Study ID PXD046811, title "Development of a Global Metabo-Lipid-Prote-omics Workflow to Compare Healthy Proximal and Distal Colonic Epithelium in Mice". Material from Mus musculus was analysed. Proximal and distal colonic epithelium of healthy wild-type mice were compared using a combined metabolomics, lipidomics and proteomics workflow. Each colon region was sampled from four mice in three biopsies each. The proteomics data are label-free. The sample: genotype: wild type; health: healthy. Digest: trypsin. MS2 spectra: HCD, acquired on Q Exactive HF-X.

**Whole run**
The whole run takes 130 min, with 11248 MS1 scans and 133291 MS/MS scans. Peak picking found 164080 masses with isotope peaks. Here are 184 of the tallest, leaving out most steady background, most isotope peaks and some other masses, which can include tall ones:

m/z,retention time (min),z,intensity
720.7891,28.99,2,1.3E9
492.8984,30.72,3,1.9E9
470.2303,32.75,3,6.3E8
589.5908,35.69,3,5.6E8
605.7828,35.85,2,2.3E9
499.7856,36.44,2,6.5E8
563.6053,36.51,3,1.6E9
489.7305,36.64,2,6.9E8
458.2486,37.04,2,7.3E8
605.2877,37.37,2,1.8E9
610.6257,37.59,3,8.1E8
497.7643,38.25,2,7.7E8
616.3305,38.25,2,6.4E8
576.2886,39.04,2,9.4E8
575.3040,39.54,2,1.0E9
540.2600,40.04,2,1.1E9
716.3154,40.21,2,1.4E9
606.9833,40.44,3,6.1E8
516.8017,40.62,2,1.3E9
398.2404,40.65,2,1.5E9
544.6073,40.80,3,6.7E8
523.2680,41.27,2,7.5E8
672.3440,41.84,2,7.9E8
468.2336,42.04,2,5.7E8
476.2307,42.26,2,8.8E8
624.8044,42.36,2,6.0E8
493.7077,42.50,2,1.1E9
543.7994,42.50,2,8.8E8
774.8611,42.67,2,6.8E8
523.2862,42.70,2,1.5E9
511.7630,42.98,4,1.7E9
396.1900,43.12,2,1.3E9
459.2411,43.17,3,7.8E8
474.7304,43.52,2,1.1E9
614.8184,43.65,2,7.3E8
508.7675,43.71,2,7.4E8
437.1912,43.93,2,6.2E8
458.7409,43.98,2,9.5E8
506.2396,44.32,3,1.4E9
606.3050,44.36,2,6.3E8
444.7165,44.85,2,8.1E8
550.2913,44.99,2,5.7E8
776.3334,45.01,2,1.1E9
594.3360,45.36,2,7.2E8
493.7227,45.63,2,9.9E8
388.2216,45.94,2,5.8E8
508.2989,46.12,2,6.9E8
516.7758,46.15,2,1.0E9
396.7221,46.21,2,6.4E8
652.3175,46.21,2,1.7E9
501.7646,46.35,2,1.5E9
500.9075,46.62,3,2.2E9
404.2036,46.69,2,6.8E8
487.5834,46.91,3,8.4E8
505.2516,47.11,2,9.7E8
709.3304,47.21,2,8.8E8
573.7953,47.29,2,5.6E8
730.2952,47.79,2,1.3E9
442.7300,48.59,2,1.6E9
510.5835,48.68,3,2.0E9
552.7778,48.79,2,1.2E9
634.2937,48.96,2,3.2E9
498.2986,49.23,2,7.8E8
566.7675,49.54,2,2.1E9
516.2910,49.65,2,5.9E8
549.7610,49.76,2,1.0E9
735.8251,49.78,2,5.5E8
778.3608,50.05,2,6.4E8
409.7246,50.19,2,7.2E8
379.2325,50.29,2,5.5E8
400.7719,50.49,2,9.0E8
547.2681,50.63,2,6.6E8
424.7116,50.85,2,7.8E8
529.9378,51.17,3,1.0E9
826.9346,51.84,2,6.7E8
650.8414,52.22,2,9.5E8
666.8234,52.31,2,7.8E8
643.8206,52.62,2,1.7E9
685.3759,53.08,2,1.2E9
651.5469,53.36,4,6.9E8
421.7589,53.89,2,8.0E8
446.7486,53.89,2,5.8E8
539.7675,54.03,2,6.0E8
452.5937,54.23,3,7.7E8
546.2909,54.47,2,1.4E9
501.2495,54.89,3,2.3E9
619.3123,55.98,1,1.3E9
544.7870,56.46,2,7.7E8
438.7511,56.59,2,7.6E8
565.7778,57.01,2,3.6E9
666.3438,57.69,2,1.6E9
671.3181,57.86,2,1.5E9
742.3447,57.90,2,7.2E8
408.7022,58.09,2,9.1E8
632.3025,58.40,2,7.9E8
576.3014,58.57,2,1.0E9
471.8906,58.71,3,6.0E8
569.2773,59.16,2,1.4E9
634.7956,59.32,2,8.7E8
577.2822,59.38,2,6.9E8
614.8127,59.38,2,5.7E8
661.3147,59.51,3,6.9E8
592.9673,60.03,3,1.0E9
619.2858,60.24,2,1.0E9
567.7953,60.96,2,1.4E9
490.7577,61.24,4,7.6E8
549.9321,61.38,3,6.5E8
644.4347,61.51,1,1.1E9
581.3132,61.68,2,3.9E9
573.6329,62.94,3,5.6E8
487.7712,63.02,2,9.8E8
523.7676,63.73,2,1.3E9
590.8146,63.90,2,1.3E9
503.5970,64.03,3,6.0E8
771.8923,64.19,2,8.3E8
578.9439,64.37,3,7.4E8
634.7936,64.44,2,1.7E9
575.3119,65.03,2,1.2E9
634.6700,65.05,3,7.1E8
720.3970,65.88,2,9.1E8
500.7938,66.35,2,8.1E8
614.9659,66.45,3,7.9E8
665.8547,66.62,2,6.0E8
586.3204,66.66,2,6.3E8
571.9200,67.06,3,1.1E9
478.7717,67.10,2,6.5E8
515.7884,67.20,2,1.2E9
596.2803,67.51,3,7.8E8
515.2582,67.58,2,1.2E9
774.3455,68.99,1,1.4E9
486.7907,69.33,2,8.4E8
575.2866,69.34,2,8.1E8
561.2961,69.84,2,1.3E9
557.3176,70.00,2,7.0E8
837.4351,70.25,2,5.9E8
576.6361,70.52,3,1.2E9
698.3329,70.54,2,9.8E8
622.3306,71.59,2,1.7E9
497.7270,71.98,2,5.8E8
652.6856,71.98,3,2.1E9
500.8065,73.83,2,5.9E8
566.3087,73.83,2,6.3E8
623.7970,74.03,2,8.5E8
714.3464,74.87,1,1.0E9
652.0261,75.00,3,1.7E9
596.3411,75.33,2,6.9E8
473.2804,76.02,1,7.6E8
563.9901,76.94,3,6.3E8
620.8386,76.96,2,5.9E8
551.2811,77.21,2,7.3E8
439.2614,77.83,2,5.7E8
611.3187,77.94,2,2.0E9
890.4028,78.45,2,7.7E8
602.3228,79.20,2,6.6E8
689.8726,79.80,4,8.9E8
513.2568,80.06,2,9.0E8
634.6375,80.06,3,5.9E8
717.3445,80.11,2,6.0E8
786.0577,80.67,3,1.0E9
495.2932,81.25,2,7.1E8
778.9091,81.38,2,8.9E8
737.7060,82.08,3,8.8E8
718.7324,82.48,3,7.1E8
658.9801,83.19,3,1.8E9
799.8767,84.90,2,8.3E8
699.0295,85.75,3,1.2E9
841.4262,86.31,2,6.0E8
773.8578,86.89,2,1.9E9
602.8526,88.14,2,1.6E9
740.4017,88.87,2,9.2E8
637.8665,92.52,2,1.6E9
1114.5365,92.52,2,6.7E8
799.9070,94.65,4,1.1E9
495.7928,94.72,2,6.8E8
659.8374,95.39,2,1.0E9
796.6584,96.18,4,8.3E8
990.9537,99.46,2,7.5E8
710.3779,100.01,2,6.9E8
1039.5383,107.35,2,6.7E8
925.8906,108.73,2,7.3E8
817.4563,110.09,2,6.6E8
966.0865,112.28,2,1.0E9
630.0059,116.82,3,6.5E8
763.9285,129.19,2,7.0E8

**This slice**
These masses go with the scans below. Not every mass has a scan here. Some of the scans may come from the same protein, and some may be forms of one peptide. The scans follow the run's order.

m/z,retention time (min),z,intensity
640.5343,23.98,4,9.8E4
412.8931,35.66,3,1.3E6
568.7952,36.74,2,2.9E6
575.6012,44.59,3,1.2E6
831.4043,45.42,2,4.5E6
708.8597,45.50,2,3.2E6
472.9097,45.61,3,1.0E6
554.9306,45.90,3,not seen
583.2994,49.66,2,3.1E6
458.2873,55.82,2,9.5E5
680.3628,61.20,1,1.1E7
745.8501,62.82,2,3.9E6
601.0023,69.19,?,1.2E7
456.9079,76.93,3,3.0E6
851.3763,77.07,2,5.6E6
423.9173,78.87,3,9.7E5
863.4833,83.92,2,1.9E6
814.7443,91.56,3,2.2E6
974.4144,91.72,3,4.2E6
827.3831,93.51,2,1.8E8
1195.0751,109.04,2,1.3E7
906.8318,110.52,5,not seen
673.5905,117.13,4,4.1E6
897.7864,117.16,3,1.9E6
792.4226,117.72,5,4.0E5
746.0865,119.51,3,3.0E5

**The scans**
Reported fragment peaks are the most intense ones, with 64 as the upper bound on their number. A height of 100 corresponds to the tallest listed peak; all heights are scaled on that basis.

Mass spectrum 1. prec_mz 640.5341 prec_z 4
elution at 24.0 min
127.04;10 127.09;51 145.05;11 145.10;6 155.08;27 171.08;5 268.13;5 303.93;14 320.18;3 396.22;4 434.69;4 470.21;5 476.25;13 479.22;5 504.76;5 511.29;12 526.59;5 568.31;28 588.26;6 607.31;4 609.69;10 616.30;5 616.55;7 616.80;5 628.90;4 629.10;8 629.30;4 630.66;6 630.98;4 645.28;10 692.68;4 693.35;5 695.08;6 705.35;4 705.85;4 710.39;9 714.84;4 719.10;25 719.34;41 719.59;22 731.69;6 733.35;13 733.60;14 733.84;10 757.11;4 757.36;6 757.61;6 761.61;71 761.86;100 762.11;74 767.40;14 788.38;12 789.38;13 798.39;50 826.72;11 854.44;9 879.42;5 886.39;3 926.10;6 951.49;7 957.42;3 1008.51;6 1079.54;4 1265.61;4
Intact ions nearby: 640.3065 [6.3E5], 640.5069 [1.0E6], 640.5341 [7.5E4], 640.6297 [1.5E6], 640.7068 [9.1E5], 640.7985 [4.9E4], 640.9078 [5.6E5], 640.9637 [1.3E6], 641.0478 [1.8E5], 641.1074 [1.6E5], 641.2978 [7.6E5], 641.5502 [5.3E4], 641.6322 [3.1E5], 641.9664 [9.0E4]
Fragment assignments: no ion series assigned
Top hit: no confident match

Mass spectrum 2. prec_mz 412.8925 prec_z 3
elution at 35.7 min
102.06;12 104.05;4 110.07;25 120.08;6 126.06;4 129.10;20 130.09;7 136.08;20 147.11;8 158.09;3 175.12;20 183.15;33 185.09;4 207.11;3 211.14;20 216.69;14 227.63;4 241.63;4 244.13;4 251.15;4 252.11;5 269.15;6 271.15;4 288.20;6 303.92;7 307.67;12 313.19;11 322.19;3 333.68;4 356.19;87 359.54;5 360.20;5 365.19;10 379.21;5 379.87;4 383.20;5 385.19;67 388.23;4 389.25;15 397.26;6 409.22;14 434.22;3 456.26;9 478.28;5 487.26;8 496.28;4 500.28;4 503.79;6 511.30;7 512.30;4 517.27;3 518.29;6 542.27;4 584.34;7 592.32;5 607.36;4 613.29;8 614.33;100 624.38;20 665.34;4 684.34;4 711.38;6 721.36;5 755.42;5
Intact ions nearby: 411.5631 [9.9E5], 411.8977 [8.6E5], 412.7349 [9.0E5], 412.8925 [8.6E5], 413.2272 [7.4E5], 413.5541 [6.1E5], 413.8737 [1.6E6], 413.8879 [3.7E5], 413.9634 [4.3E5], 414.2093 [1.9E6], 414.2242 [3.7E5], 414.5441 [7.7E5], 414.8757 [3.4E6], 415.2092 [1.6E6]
Fragment assignments: 104.05 immonium M, 110.07 immonium H, 129.10 y1-H2O, 130.09 y1-NH3, 147.11 y1, 241.63 b4++, 271.15 b2, 365.19 internal LNH, 385.19 b3, 397.26 y3, 478.28 internal LNHL, 511.30 y4, 607.36 y5-NH3, 613.29 b5, 624.38 y5, 755.42 y6
Top hit: NRNPMLNHLK, 99%
From: Collagen alpha-5(VI) chain (Col6a5, A6H584) (or a close relative)
Further peaks fit a co-eluting peptide: LPPEVNR [z=2] - 175.12 y1, 211.14 b2, 388.23 y3, 517.27 y4, 614.33 y5, 711.38 y6

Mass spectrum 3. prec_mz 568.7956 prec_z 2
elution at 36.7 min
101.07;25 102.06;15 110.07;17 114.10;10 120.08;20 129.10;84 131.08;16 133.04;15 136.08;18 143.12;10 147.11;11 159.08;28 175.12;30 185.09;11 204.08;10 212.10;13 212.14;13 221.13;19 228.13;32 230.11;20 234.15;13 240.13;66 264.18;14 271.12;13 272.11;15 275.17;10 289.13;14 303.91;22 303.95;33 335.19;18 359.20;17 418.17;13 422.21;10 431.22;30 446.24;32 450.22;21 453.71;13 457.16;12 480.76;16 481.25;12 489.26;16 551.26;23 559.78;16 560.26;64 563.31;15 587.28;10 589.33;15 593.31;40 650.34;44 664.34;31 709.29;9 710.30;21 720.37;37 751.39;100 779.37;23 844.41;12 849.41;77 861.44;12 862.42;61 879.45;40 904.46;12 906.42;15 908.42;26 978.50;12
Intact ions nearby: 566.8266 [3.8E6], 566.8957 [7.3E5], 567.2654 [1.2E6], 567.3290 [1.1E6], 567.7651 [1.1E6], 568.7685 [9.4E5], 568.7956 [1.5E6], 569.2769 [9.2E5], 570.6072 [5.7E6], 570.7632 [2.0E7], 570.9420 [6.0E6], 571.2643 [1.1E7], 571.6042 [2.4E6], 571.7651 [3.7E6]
Fragment assignments: 101.07 immonium Q, 129.10 y1-H2O, 131.08 a2, 147.11 y1, 159.08 b2, 234.15 y2, 240.13 b3-H2O, 335.19 y3, 431.22 y8-H2O++, 450.22 y4, 480.76 y9-H2O++, 481.25 y9-NH3++, 563.31 y5, 650.34 y6, 751.39 y7, 861.44 y8-H2O, 862.42 y8-NH3, 879.45 y8
Top hit: GTVQTSLDTSK, 99%
From: Perilipin-4 (Plin4, O88492)
Further peaks fit a co-eluting peptide: QTENAFSPSR [z=2] - 175.12 y1, 230.11 b2, 359.20 y3, 446.24 y4, 593.31 y5, 664.34 y6

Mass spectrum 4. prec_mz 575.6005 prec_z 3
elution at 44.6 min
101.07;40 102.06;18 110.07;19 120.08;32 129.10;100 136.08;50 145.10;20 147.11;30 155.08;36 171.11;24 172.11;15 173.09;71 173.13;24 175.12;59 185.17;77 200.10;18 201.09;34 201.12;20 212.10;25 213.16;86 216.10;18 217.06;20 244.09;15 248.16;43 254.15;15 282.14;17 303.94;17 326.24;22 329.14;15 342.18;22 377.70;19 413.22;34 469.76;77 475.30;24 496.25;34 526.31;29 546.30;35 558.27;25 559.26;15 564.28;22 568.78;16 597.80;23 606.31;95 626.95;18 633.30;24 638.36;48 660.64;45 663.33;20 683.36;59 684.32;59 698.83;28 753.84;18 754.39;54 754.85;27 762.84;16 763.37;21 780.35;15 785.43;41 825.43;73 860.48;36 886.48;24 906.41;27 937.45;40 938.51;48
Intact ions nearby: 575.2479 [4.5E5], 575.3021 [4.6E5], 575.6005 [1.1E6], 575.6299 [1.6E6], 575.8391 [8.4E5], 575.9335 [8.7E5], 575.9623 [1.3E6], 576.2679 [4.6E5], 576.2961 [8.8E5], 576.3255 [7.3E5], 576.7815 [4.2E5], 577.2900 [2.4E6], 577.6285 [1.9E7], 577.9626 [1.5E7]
Fragment assignments: 101.07 immonium Q, 102.06 immonium E, 129.10 y1-H2O, 147.11 y1, 173.09 a2, 201.09 b2, 248.16 y2, 329.14 b3, 568.78 y10++, 633.30 y11++, 698.83 y12++, 753.84 y13-H2O++, 762.84 y13++, 780.35 y7
Top hit: AEQMELDKTGC[+57.0215]VDTK, 90%
From: Collagen alpha-5(VI) chain (Col6a5, A6H584)
Further peaks fit a co-eluting peptide: VLIAAHGNSLR [z=2] - 175.12 y1, 213.16 b2, 326.24 b3, 546.30 y5, 683.36 y6, 825.43 y8, 938.51 y9

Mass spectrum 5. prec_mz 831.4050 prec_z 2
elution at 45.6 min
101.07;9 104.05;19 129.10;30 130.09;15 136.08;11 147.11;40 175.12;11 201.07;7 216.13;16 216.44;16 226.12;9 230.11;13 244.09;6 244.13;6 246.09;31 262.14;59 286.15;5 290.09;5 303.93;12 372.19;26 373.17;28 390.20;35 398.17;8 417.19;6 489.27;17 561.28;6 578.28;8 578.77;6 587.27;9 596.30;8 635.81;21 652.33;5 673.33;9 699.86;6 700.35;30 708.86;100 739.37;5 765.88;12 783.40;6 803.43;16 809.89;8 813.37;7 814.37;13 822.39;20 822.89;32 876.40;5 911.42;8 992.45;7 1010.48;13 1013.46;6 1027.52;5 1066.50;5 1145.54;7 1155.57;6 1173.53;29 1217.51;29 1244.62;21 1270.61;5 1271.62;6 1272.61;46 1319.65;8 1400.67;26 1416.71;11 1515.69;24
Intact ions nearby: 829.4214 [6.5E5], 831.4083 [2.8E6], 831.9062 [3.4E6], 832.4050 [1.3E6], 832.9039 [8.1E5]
Fragment assignments: 101.07 immonium Q, 104.05 immonium M, 129.10 y1-H2O, 130.09 y1-NH3, 136.08 immonium Y, 147.11 y1, 244.09 internal QD, 244.13 y2-H2O, 246.09 b2, 262.14 y2, 372.19 y3-H2O, 373.17 y3-NH3, 390.20 y3, 489.27 y4, 578.28 b5-H2O, 587.27 b10++, 596.30 b5, 652.33 y5, 699.86 y12-H2O++, 700.35 y12-NH3++, 708.86 y12++, 739.37 y6, 765.88 y13++, 822.39 b7, 822.89 prec-NH3++, 992.45 b9-H2O, 1010.48 b9, 1066.50 y9, 1145.54 a10, 1173.53 b10, 1244.62 a11, 1272.61 b11, 1319.65 y11, 1400.67 b12, 1416.71 y12, 1515.69 b13
Top hit: MNPPRPETSYVQDK, 99%
From: Calcium-activated chloride channel regulator 1 (Clca1, Q9D7Z6)

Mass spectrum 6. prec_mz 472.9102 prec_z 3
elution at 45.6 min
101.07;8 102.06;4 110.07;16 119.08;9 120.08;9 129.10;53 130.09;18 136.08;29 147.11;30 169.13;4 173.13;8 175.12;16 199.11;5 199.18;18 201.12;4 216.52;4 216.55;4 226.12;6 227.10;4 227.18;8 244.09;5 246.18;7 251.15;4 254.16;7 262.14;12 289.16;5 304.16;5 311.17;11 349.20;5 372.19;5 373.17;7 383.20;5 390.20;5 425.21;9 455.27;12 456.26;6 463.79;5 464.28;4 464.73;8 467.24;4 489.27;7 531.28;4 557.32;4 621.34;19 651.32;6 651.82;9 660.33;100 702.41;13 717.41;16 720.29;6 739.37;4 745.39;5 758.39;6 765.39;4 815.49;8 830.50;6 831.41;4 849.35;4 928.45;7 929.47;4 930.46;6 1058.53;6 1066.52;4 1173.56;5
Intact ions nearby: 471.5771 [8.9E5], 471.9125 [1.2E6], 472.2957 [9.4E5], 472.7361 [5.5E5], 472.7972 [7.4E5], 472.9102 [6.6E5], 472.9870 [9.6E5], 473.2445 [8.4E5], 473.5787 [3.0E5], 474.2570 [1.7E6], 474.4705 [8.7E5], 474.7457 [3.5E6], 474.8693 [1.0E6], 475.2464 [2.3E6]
Compared with scan 5, the neutral mass is about 245.09 Da lighter. Recurring here: scan 5's y1, y2, y3, y4, y6 and y9. Moved by the same mass, divided by the ion's charge: that scan's b9 to 765.39 (b7 here), b10 to 928.45 (b8 here), b10++ to 464.73 (b8++ here).
Fragment assignments: 101.07 immonium Q, 102.06 immonium E, 129.10 y1-H2O, 130.09 y1-NH3, 136.08 immonium Y, 147.11 y1, 199.11 internal PE-CO, 227.10 internal PE, 244.09 internal QD, 254.16 internal PR, 262.14 y2, 289.16 b5++, 372.19 y3-H2O, 373.17 y3-NH3, 383.20 b7++, 390.20 y3, 464.73 b8++, 489.27 y4, 651.32 y11-H2O++, 651.82 y11-NH3++, 660.33 y11++, 739.37 y6, 765.39 b7, 928.45 b8, 1066.52 y9
Top hit: PPRPETSYVQDK, 99%
From: Calcium-activated chloride channel regulator 1 (Clca1, Q9D7Z6)

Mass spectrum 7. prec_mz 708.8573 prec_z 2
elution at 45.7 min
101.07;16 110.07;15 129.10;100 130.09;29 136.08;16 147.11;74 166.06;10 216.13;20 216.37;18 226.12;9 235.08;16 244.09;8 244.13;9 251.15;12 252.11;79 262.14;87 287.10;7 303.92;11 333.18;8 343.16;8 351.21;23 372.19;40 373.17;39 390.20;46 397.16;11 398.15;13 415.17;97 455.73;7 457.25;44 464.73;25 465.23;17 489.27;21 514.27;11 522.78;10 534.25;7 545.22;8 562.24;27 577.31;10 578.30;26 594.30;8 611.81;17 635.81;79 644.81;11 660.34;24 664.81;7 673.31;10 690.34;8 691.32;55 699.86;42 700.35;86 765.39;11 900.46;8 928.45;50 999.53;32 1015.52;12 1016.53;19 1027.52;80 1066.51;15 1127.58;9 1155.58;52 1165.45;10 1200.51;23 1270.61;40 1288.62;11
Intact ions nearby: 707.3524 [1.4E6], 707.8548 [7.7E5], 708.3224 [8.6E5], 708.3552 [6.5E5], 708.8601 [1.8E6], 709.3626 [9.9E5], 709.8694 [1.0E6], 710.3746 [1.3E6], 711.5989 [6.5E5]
The same neutral mass as scan 6, in a different charge state and at about the same time. Recurring here: that scan's b8, b8++, y1, y2, y3, y4, y9 and y11++.
Fragment assignments: 101.07 immonium Q, 129.10 y1-H2O, 130.09 y1-NH3, 136.08 immonium Y, 147.11 y1, 244.09 internal QD, 244.13 y2-H2O, 262.14 y2, 343.16 internal VQD, 351.21 b3, 372.19 y3-H2O, 373.17 y3-NH3, 390.20 y3, 455.73 b8-H2O++, 464.73 b8++, 489.27 y4, 514.27 b9++, 577.31 b5, 578.30 b10++, 611.81 y10++, 635.81 b11++, 660.34 y11++, 699.86 prec-H2O++, 700.35 prec-NH3++, 765.39 b7, 900.46 a8, 928.45 b8, 999.53 a9, 1027.52 b9, 1066.51 y9, 1127.58 a10, 1155.58 b10, 1270.61 b11
Top hit: PPRPETSYVQDK, 99%
From: Calcium-activated chloride channel regulator 1 (Clca1, Q9D7Z6)

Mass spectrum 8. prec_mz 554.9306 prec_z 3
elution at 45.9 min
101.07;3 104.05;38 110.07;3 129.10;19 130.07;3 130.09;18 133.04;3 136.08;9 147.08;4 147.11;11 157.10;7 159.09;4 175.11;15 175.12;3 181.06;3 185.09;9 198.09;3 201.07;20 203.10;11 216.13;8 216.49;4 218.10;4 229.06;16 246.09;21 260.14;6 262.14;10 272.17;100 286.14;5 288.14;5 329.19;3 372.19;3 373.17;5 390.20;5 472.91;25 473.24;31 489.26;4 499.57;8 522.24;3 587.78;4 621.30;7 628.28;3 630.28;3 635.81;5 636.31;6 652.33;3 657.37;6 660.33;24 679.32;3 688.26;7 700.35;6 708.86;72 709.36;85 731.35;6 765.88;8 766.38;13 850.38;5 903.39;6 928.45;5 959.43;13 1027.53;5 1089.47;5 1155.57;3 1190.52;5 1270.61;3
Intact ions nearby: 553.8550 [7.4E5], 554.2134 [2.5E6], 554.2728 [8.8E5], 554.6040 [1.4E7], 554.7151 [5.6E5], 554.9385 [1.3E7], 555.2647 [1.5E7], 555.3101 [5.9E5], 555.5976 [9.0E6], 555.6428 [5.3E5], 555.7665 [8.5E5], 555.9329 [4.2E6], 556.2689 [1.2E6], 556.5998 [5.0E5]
Fragment assignments: 101.07 immonium Q, 104.05 immonium M, 129.10 y1-H2O, 130.09 y1-NH3, 136.08 immonium Y, 147.11 y1, 218.10 a2, 229.06 b2-NH3, 246.09 b2, 262.14 y2, 372.19 y3-H2O, 373.17 y3-NH3, 390.20 y3, 472.91 y12+++, 473.24 y12+++ 13C, 489.26 y4, 652.33 y5, 660.33 y11++, 700.35 y12-NH3++, 708.86 y12++, 709.36 y12++ 13C, 765.88 y13++, 766.38 y13++ 13C
Top hit: MNPPRPETSYVQDK isolated at M+1, 50% or MN[+0.9840]PPRPETSYVQDK, 40%
From: Calcium-activated chloride channel regulator 1 (Clca1, Q9D7Z6)

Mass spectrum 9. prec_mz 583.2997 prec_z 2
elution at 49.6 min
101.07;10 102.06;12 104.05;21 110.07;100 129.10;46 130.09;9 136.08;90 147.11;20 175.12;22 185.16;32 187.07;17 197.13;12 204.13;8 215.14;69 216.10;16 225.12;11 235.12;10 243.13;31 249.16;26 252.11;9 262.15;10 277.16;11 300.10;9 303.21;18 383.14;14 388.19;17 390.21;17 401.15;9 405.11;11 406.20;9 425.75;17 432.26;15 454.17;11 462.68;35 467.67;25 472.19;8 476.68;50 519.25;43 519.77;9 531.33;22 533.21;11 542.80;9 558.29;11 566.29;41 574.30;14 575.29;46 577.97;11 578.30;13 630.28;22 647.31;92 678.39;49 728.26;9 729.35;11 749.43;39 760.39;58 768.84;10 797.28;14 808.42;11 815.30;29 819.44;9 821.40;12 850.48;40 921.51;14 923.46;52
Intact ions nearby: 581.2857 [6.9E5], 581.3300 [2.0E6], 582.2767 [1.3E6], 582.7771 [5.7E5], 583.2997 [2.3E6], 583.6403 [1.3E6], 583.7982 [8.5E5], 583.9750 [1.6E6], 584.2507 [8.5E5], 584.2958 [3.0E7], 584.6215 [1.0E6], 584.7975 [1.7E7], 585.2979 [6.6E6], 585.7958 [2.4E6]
Fragment assignments: 101.07 immonium Q, 102.06 a1, 136.08 immonium Y, 175.12 y1, 215.14 a2, 225.12 b2-H2O, 243.13 b2, 262.15 y2, 388.19 b3-H2O, 390.21 y3, 406.20 b3, 519.25 y4, 630.28 y5-NH3, 647.31 y5, 760.39 y6, 923.46 y7
Top hit: ELYLQEQSR, 99%
From: Phosphoinositide phospholipase C (Plcd1, G5DDB7)
Further peaks fit a co-eluting peptide: EGMTAFVEKR [z=2] - 187.07 b2, 303.21 y2, 432.26 y3, 531.33 y4, 678.39 y5, 749.43 y6, 850.48 y7

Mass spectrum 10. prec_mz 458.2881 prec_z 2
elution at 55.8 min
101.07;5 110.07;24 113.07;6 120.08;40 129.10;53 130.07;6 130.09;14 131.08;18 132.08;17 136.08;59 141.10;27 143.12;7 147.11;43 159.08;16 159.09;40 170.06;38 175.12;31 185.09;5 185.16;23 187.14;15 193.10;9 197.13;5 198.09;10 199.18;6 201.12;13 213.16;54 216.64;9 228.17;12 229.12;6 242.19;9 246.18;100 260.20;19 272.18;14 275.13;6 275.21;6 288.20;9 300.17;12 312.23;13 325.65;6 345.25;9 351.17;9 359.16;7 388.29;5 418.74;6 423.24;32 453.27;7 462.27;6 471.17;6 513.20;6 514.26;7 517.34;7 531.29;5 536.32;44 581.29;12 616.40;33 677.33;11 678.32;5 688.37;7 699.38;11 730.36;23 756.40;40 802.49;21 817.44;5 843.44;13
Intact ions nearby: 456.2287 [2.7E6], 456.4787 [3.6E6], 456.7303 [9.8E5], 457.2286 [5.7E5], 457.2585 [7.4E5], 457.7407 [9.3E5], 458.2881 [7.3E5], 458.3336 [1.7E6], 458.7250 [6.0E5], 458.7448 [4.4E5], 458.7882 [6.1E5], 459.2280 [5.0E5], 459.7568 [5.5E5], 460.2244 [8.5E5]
Fragment assignments: 129.10 y1-H2O, 130.09 y1-NH3, 147.11 y1, 159.09 immonium W, 272.18 a2, 275.21 y2, 300.17 b2, 388.29 y3, 517.34 y4, 616.40 y5, 802.49 y6
Top hit: IWVELKK, 99%
From: CCA tRNA nucleotidyltransferase 1, mitochondrial (Trnt1, Q8K1J6)

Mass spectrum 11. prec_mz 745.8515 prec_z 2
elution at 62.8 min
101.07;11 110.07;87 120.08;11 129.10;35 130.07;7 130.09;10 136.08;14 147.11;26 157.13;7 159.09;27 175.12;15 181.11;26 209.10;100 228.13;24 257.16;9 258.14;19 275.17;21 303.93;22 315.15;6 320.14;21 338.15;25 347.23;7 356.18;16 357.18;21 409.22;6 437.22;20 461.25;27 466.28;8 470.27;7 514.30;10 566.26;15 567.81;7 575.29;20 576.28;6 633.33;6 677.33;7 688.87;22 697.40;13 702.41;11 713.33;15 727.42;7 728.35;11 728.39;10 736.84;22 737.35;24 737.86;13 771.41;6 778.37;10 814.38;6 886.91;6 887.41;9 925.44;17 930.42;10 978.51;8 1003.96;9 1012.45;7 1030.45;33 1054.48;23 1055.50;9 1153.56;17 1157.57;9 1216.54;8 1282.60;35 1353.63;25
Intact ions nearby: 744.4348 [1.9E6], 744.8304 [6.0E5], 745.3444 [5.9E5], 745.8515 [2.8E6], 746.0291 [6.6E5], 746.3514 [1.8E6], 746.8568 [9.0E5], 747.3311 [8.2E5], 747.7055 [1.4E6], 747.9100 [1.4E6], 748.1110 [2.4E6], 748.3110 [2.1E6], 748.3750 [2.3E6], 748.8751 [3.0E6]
Fragment assignments: 101.07 immonium Q, 110.07 immonium H, 120.08 immonium F, 129.10 y1-H2O, 130.09 y1-NH3, 147.11 y1, 159.09 immonium W, 181.11 a2, 209.10 b2, 257.16 y2-H2O, 258.14 y2-NH3, 275.17 y2, 315.15 internal WQ, 320.14 b3-H2O, 338.15 b3, 409.22 a4, 437.22 b4, 461.25 y3, 566.26 b5, 576.28 y4, 677.33 y5, 713.33 b6, 736.84 prec-H2O++, 737.35 prec-H2O++ 13C, 778.37 y6, 814.38 b7, 925.44 y7, 1012.45 b9-H2O, 1030.45 b9, 1054.48 y8, 1153.56 y9, 1216.54 b10, 1282.60 y10, 1353.63 y11
Top hit: HAEVEFTTDWQK, 99%
From: CCA tRNA nucleotidyltransferase 1, mitochondrial (Trnt1, Q8K1J6)

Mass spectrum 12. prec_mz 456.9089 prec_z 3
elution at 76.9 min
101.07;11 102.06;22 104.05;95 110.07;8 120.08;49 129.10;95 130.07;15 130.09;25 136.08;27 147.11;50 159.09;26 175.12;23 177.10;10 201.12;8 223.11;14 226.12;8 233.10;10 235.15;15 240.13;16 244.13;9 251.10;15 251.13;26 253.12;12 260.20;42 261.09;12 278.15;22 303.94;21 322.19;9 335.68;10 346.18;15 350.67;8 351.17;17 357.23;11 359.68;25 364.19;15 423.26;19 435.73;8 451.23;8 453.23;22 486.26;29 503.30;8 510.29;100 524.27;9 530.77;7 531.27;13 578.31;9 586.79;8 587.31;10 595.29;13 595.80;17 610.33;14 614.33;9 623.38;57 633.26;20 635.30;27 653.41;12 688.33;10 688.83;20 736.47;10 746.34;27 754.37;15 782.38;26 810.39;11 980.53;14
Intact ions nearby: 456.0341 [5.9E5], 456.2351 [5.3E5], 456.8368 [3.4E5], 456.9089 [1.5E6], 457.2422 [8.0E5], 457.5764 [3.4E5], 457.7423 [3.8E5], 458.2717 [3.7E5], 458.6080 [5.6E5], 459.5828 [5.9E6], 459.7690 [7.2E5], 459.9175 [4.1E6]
Fragment assignments: 102.06 immonium E, 104.05 immonium M, 129.10 y1-H2O, 130.09 y1-NH3, 136.08 immonium Y, 147.11 y1, 233.10 a2, 260.20 y2, 261.09 b2, 346.18 internal LSY-H2O, 364.19 internal LSY, 423.26 y3, 451.23 prec-NH3+++, 510.29 y4, 610.33 y10-H2O++, 623.38 y5, 633.26 b5, 736.47 y6, 746.34 b6, 980.53 y8
Top hit: MEKDELLSYIK, 99%
From: CCA tRNA nucleotidyltransferase 1, mitochondrial (Trnt1, Q8K1J6)

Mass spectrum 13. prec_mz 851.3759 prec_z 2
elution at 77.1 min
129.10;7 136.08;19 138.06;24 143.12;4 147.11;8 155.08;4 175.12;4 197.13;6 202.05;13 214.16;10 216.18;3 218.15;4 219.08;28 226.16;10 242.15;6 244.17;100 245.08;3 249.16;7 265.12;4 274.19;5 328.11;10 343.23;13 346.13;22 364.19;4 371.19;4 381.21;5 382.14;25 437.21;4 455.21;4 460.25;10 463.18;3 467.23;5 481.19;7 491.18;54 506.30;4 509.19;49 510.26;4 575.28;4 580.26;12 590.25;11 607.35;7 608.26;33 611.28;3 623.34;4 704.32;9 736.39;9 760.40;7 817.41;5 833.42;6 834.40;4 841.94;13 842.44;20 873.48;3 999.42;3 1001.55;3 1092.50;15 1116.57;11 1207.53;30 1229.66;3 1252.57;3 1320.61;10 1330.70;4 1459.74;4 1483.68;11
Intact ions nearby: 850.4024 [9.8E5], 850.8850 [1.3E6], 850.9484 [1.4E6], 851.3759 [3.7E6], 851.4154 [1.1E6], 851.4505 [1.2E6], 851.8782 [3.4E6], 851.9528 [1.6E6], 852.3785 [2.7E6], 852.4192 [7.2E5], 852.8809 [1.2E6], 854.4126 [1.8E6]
Fragment assignments: 136.08 immonium Y, 155.08 b2-CH4SO, 175.12 y1, 219.08 b2, 274.19 y2, 382.14 b3, 460.25 y4, 575.28 y5, 704.32 y6, 817.41 y7, 1092.50 y9, 1207.53 y10, 1320.61 y11, 1483.68 y12
Top hit: AM[+15.9949]YIDGW[+31.9898]IEDGEVR, 90%
From: Calcium-activated chloride channel regulator 1 (Clca1, Q9D7Z6)

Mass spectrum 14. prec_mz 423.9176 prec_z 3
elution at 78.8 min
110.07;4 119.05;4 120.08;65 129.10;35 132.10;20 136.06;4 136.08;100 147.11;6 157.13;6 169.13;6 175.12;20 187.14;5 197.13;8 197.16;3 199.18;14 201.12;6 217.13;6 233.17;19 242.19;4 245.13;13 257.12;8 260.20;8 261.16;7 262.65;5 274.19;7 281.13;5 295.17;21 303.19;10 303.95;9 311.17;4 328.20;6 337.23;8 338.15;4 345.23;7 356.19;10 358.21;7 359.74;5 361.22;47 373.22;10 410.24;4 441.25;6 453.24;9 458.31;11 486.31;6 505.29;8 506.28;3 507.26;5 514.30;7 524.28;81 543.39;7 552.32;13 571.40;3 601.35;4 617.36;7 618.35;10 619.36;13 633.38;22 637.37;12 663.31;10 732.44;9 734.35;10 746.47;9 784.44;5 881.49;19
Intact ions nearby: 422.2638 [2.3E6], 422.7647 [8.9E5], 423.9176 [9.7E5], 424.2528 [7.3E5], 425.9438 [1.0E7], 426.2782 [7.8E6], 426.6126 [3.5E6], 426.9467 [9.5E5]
Fragment assignments: 120.08 immonium F, 136.08 immonium Y, 175.12 y1, 217.13 internal PF-CO, 233.17 a2, 242.19 internal LK, 245.13 internal PF, 261.16 b2, 262.65 y4++, 274.19 y2, 358.21 internal PFI, 361.22 y3, 373.22 internal KPF, 441.25 y7++, 458.31 a4, 486.31 b4, 505.29 y8++, 507.26 y4-NH3, 524.28 y4, 619.36 y5-H2O, 633.38 b5, 637.37 y5, 784.44 y6, 881.49 y7
Top hit: FLKPFIYSVR, 99%
From: Collagen alpha-5(VI) chain (Col6a5, A6H584)

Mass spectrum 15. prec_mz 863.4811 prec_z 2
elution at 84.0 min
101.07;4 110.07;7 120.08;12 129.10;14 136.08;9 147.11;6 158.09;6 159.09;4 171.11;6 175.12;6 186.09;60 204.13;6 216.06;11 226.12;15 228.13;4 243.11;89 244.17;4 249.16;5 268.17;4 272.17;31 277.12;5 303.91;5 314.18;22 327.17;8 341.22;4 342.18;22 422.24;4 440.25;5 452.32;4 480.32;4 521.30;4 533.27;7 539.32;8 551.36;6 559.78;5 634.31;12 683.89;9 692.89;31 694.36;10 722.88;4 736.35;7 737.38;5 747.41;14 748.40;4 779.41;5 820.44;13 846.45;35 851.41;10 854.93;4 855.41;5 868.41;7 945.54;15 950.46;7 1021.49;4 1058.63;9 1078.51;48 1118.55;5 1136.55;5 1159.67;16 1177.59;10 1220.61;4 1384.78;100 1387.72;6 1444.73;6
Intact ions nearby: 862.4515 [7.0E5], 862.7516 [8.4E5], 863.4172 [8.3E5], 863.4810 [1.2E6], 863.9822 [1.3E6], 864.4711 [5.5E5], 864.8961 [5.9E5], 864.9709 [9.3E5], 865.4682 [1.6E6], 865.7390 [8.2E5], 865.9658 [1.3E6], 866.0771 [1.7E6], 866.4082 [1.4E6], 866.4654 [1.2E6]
Fragment assignments: 101.07 immonium Q, 158.09 a2, 175.12 y1, 186.09 b2, 226.12 internal PQ, 228.13 internal AGV, 243.11 b3, 272.17 y2, 314.18 a4, 327.17 internal PQT, 342.18 b4, 440.25 internal PQTL, 521.30 y10-NH3++, 533.27 y5, 539.32 internal PQTLV, 634.31 y6, 683.89 y13-H2O++, 692.89 y13++, 945.54 y9, 1159.67 y11, 1384.78 y13
Top hit: NAGVPQTLVVITSSSPR, 99%
From: Collagen alpha-5(VI) chain (Col6a5, A6H584)

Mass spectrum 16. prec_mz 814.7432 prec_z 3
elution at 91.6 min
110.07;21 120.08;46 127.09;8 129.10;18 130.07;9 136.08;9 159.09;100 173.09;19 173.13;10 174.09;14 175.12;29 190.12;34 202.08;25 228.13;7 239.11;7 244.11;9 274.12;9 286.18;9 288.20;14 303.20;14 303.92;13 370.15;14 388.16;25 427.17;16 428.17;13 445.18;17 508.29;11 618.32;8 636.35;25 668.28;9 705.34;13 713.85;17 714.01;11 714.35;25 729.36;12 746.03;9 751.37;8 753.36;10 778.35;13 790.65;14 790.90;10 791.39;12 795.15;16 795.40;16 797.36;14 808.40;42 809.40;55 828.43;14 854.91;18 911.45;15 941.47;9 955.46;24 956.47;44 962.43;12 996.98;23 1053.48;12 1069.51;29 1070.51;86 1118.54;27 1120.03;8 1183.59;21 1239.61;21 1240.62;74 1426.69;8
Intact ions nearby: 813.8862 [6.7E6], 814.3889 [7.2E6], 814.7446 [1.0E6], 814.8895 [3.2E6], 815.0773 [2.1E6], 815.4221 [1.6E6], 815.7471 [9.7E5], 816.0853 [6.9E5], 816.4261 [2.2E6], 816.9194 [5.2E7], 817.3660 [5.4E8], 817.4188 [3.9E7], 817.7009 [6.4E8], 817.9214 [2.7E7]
Fragment assignments: no ion series assigned
Top hit: not identified
Some peaks fit a peptide that may have been co-isolated: NSWGLNFGDQGYIR [z=2] - 175.12 y1, 202.08 b2, 288.20 y2, 388.16 b3, 445.18 b4, 508.29 y4, 636.35 y5, 751.37 y6, 808.40 y7, 955.46 y8, 1069.51 y9, 1239.61 y11

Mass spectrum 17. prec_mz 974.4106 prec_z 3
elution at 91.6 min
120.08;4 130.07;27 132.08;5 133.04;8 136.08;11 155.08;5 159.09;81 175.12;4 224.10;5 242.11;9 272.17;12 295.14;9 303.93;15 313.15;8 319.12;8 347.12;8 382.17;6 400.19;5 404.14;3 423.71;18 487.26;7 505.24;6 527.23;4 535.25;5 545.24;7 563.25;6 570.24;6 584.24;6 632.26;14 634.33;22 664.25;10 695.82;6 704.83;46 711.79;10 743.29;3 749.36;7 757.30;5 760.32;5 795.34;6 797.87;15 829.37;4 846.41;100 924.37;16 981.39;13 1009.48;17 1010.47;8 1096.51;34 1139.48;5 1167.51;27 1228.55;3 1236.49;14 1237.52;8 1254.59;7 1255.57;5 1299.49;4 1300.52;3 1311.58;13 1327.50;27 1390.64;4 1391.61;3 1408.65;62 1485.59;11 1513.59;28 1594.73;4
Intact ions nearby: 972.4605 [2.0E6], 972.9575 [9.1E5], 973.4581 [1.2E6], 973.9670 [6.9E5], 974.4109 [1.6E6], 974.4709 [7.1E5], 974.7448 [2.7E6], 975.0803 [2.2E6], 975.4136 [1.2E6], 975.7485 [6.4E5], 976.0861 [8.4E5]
Fragment assignments: 120.08 immonium F, 133.04 immonium C(cam), 136.08 immonium Y, 155.08 internal PG, 159.09 immonium W, 175.12 y1, 224.10 internal PGS-H2O, 242.11 internal PGS, 272.17 y2, 295.14 internal TNP-H2O, 313.15 internal TNP, 319.12 internal WC[+57.0215]-CO, 347.12 internal WC[+57.0215], 404.14 internal GWC[+57.0215], 423.71 y7++, 487.26 y4, 505.24 y8++, 563.25 internal PGSASY, 584.24 b10++, 632.26 b6, 634.33 y5, 664.25 b11++, 695.82 y13-H2O++, 704.83 y13++, 749.36 y6, 757.30 b12++, 795.34 b7, 797.87 y14++, 829.37 y7-NH3, 846.41 y7, 924.37 b8, 981.39 b9, 1009.48 y8, 1096.51 y9, 1237.52 y21-H2O++, 1254.59 y11, 1311.58 y12, 1327.50 b11, 1390.64 y13-H2O, 1391.61 y13-NH3, 1408.65 y13, 1485.59 a12, 1513.59 b12, 1594.73 y14
Top hit: TRDGSDYEGWC[+57.0215]WPGSASYPDFTNPR, 99%
From: Neutral alpha-glucosidase AB (Ganab, Q8BHN3)

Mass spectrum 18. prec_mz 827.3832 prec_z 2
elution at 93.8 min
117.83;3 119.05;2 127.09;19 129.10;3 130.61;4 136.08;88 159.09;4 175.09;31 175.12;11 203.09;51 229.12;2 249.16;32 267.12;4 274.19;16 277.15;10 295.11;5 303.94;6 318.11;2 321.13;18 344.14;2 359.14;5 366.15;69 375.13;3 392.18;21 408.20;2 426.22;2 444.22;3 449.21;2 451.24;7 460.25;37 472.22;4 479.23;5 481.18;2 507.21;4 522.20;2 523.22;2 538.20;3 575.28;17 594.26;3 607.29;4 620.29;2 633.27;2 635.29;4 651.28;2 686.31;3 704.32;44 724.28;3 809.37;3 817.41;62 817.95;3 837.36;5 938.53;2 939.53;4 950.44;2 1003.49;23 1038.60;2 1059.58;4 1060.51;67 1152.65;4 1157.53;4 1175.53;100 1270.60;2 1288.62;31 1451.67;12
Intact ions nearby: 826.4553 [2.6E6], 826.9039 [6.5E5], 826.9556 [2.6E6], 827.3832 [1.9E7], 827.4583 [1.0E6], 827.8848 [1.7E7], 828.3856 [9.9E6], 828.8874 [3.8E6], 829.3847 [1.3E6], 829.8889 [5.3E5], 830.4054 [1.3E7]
Against scan 13, the neutral mass is about 47.99 Da lighter. Shared peaks include scan 13's y1, y2, y4, y5, y6 and y7.
Fragment assignments: 136.08 immonium Y, 159.09 immonium W, 175.09 a2, 175.12 y1, 203.09 b2, 229.12 internal ID, 249.16 internal YI-CO, 267.12 internal MY-CO, 274.19 y2, 277.15 internal YI, 295.11 internal MY, 359.14 internal DGW, 366.15 b3, 392.18 internal YID, 408.20 internal MYI, 449.21 internal YIDG, 451.24 a4, 460.25 y4, 472.22 internal IDGW, 479.23 b4, 523.22 internal MYID, 575.28 y5, 594.26 b5, 633.27 b6-H2O, 651.28 b6, 686.31 y6-H2O, 704.32 y6, 809.37 a7, 817.41 y7, 837.36 b7, 950.44 b8, 1003.49 y8, 1060.51 y9, 1157.53 y10-H2O, 1175.53 y10, 1270.60 y11-H2O, 1288.62 y11, 1451.67 y12
Top hit: AMYIDGWIEDGEVR, 99%
From: Calcium-activated chloride channel regulator 1 (Clca1, Q9D7Z6)

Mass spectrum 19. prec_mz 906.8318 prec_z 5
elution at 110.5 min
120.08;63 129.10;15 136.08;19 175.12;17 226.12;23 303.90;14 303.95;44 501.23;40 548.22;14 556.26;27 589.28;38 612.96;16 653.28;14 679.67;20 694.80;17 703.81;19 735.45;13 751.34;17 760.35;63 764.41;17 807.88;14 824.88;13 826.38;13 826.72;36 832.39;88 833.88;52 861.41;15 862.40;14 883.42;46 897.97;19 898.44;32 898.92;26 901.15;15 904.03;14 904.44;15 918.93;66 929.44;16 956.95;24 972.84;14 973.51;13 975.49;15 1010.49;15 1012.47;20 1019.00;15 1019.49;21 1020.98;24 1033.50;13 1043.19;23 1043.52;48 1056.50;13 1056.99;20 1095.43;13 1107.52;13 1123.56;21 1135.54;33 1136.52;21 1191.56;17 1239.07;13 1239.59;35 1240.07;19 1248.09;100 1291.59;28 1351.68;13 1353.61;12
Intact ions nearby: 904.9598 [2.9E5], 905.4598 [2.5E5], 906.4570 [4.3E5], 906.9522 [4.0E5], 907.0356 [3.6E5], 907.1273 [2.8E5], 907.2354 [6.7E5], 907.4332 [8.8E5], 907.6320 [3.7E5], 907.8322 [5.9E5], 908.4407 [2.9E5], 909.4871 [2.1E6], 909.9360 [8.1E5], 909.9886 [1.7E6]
Fragment assignments: no ion series assigned
Top hit: unknown

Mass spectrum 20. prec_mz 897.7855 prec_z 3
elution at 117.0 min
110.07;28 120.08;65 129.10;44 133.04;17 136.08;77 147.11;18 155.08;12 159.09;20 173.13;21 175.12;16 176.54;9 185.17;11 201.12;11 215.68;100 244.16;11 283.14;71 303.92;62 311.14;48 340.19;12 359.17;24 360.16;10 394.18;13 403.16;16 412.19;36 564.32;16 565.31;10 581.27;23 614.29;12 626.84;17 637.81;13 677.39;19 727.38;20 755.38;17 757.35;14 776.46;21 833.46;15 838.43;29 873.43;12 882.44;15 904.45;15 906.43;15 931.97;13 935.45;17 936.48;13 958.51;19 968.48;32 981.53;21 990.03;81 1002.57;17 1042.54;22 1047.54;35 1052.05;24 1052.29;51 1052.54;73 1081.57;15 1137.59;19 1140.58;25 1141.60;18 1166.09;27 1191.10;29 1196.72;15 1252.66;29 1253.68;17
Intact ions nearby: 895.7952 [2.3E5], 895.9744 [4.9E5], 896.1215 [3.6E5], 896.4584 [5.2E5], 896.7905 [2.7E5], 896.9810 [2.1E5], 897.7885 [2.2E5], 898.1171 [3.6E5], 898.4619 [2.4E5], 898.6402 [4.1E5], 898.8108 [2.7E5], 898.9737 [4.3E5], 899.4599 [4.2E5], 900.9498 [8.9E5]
Fragment assignments: 110.07 immonium H, 120.08 immonium F, 129.10 y1-H2O, 136.08 immonium Y, 147.11 y1, 159.09 immonium W, 201.12 y4-NH3++, 283.14 a2, 311.14 b2, 394.18 b3-H2O, 403.16 internal TWD, 412.19 b3, 626.84 y11++, 727.38 internal PTRFPQ, 873.43 b14-H2O++, 882.44 b14++, 981.53 y17-NH3++, 990.03 y17++, 1042.54 y9, 1047.54 y18++, 1137.59 y10-H2O, 1140.58 y19++, 1191.10 y20++, 1252.66 y11
Top hit: YFTWDPTRFPQPLNMLEHLASK, 90%
From: Neutral alpha-glucosidase AB (Ganab, Q8BHN3)

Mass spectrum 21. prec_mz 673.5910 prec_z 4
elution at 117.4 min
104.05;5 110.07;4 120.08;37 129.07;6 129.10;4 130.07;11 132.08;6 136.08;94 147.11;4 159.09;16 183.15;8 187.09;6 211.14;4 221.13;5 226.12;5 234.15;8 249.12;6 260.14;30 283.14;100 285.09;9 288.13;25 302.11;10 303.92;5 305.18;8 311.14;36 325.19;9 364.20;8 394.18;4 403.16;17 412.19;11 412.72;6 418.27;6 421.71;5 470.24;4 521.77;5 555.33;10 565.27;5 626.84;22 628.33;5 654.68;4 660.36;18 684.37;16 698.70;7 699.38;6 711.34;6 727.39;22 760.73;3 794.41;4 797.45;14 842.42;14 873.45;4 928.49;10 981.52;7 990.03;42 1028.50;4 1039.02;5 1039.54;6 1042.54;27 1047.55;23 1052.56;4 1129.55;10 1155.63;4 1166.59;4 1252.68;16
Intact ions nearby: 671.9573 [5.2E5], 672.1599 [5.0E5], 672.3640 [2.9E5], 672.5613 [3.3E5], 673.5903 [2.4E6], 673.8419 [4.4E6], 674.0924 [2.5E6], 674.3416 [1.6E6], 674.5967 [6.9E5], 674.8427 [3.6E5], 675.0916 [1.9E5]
The same neutral mass as scan 20, in a different charge state and at about the same time. Recurring here: scan 20's b2, b3, y1, y9, y11, y11++, y17++ and y18++.
Fragment assignments: 104.05 immonium M, 110.07 immonium H, 120.08 immonium F, 129.10 y1-H2O, 136.08 immonium Y, 147.11 y1, 159.09 immonium W, 183.15 internal PL-CO, 211.14 internal PL, 221.13 internal FT-CO, 226.12 internal PQ, 234.15 y2, 249.12 internal FT, 260.14 internal TW-CO, 283.14 a2, 288.13 internal TW, 302.11 internal WD, 305.18 y3, 311.14 b2, 325.19 internal PLN, 394.18 b3-H2O, 403.16 internal TWD, 412.19 b3, 418.27 y4, 470.24 internal DPTR, 521.77 y9++, 555.33 y5, 626.84 y11++, 660.36 y17+++, 684.37 y6, 698.70 y18+++, 711.34 b11-H2O++, 727.39 internal PTRFPQ, 760.73 y19+++, 794.41 y20+++, 797.45 y7, 928.49 y8, 981.52 y17-NH3++, 990.03 y17++, 1042.54 y9, 1047.55 y18++, 1155.63 y10, 1252.68 y11
Top hit: YFTWDPTRFPQPLNMLEHLASK, 99%
From: Neutral alpha-glucosidase AB (Ganab, Q8BHN3)

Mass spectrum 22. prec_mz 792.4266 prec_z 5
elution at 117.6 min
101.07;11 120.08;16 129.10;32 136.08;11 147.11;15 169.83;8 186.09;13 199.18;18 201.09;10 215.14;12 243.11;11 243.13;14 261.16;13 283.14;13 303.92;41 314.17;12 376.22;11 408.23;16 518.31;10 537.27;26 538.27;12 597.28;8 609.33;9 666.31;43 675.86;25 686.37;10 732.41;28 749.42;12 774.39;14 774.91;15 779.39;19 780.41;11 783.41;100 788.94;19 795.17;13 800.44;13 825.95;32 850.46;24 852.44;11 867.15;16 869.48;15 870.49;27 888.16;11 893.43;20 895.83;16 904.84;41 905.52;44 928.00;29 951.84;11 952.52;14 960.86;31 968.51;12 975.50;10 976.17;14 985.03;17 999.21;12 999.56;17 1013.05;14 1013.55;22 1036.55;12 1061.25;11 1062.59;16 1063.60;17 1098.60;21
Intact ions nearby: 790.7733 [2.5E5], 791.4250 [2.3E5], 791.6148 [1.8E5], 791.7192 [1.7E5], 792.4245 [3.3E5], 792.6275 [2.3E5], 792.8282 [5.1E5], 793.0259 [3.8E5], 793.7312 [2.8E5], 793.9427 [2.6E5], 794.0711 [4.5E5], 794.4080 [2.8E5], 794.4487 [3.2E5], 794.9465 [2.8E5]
Fragment assignments: 120.08 immonium F, 129.10 y1-H2O, 136.08 immonium Y, 147.11 y1, 199.18 a2, 261.16 y2, 283.14 internal PAN, 408.23 y3, 518.31 internal PHIGL, 537.27 y4, 666.31 y5, 675.86 b12++, 732.41 b13++, 779.39 y6, 788.94 b14++, 867.15 b24+++, 870.49 b15++, 893.43 y7, 904.84 b25+++, 928.00 b16++, 960.86 b27+++, 1013.05 b18++, 1013.55 b18++ 13C, 1062.59 b19++
Top hit: ILTGDHVNHLIHLIYDLGVAPHIGLPANANLEEFNK, 90%
From: CCA tRNA nucleotidyltransferase 1, mitochondrial (Trnt1, Q8K1J6)

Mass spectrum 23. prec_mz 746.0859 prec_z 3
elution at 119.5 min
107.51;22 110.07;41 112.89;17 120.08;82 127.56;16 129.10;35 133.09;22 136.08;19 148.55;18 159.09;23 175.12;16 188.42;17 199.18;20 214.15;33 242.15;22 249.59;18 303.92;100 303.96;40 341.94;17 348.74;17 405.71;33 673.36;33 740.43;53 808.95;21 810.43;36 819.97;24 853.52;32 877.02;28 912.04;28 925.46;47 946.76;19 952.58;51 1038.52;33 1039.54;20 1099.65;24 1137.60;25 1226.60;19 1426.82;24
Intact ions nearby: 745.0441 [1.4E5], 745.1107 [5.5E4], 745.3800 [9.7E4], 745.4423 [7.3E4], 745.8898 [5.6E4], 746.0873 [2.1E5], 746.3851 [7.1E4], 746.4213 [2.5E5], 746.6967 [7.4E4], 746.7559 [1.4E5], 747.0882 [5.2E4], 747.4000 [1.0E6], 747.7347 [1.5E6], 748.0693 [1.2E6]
Fragment assignments: 110.07 immonium H, 120.08 immonium F, 175.12 y1, 405.71 y8++, 673.36 y7, 740.43 b6, 810.43 y8, 853.52 b7, 925.46 y9, 952.58 b8, 1038.52 y10, 1099.65 b9, 1137.60 y11, 1426.82 b12
Top hit: RIELLDIVFVLDHSGSIGPR, 90%
From: Collagen alpha-5(VI) chain (Col6a5, A6H584)

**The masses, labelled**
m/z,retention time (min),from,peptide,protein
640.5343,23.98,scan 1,no label,-
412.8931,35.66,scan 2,NRNPMLNHLK,Col6a5 (or a close relative)
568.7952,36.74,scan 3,GTVQTSLDTSK,Plin4
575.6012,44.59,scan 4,AEQMELDKTGC[+57.0215]VDTK,Col6a5
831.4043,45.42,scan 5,MNPPRPETSYVQDK,Clca1
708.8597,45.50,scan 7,PPRPETSYVQDK,Clca1
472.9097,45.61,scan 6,PPRPETSYVQDK,Clca1
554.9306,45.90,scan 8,MNPPRPETSYVQDK isolated at M+1 (modification uncertain),Clca1
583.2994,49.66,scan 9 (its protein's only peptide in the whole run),ELYLQEQSR,Plcd1 (rests on one peptide)
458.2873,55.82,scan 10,IWVELKK,Trnt1
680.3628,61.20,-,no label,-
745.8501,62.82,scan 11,HAEVEFTTDWQK,Trnt1
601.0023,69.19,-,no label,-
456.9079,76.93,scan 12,MEKDELLSYIK,Trnt1
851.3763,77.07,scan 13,AM[+15.9949]YIDGW[+31.9898]IEDGEVR,Clca1
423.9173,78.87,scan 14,FLKPFIYSVR,Col6a5
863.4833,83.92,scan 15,NAGVPQTLVVITSSSPR,Col6a5
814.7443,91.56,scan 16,no label,-
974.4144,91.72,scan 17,TRDGSDYEGWC[+57.0215]WPGSASYPDFTNPR,Ganab
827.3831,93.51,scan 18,AMYIDGWIEDGEVR,Clca1
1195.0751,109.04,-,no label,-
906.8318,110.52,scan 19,no label,-
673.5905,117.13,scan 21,YFTWDPTRFPQPLNMLEHLASK,Ganab
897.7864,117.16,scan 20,YFTWDPTRFPQPLNMLEHLASK,Ganab
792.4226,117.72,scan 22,ILTGDHVNHLIHLIYDLGVAPHIGLPANANLEEFNK,Trnt1
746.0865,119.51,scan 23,RIELLDIVFVLDHSGSIGPR,Col6a5

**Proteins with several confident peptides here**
- Scans 2, 4, 14, 15 and 23: 5 peptides of Collagen alpha-5(VI) chain (Col6a5, A6H584). These scans cover residues 89-98, 457-471, 841-860, 1136-1152 and 2185-2194 of its 2640 residues. 1 of the peptides could also come from a close relative.
- Scans 5, 6, 7, 8, 13 and 18: 3 peptides of Calcium-activated chloride channel regulator 1 (Clca1, Q9D7Z6). These scans cover residues 696-723 of its 913 residues.
- Scans 10, 11, 12 and 22: 4 peptides of CCA tRNA nucleotidyltransferase 1, mitochondrial (Trnt1, Q8K1J6). These scans cover residues 135-146, 238-280 and 422-432 of its 434 residues.
- Scans 17, 20 and 21: 2 peptides of Neutral alpha-glucosidase AB (Ganab, Q8BHN3). These scans cover residues 438-459 and 492-516 of its 944 residues.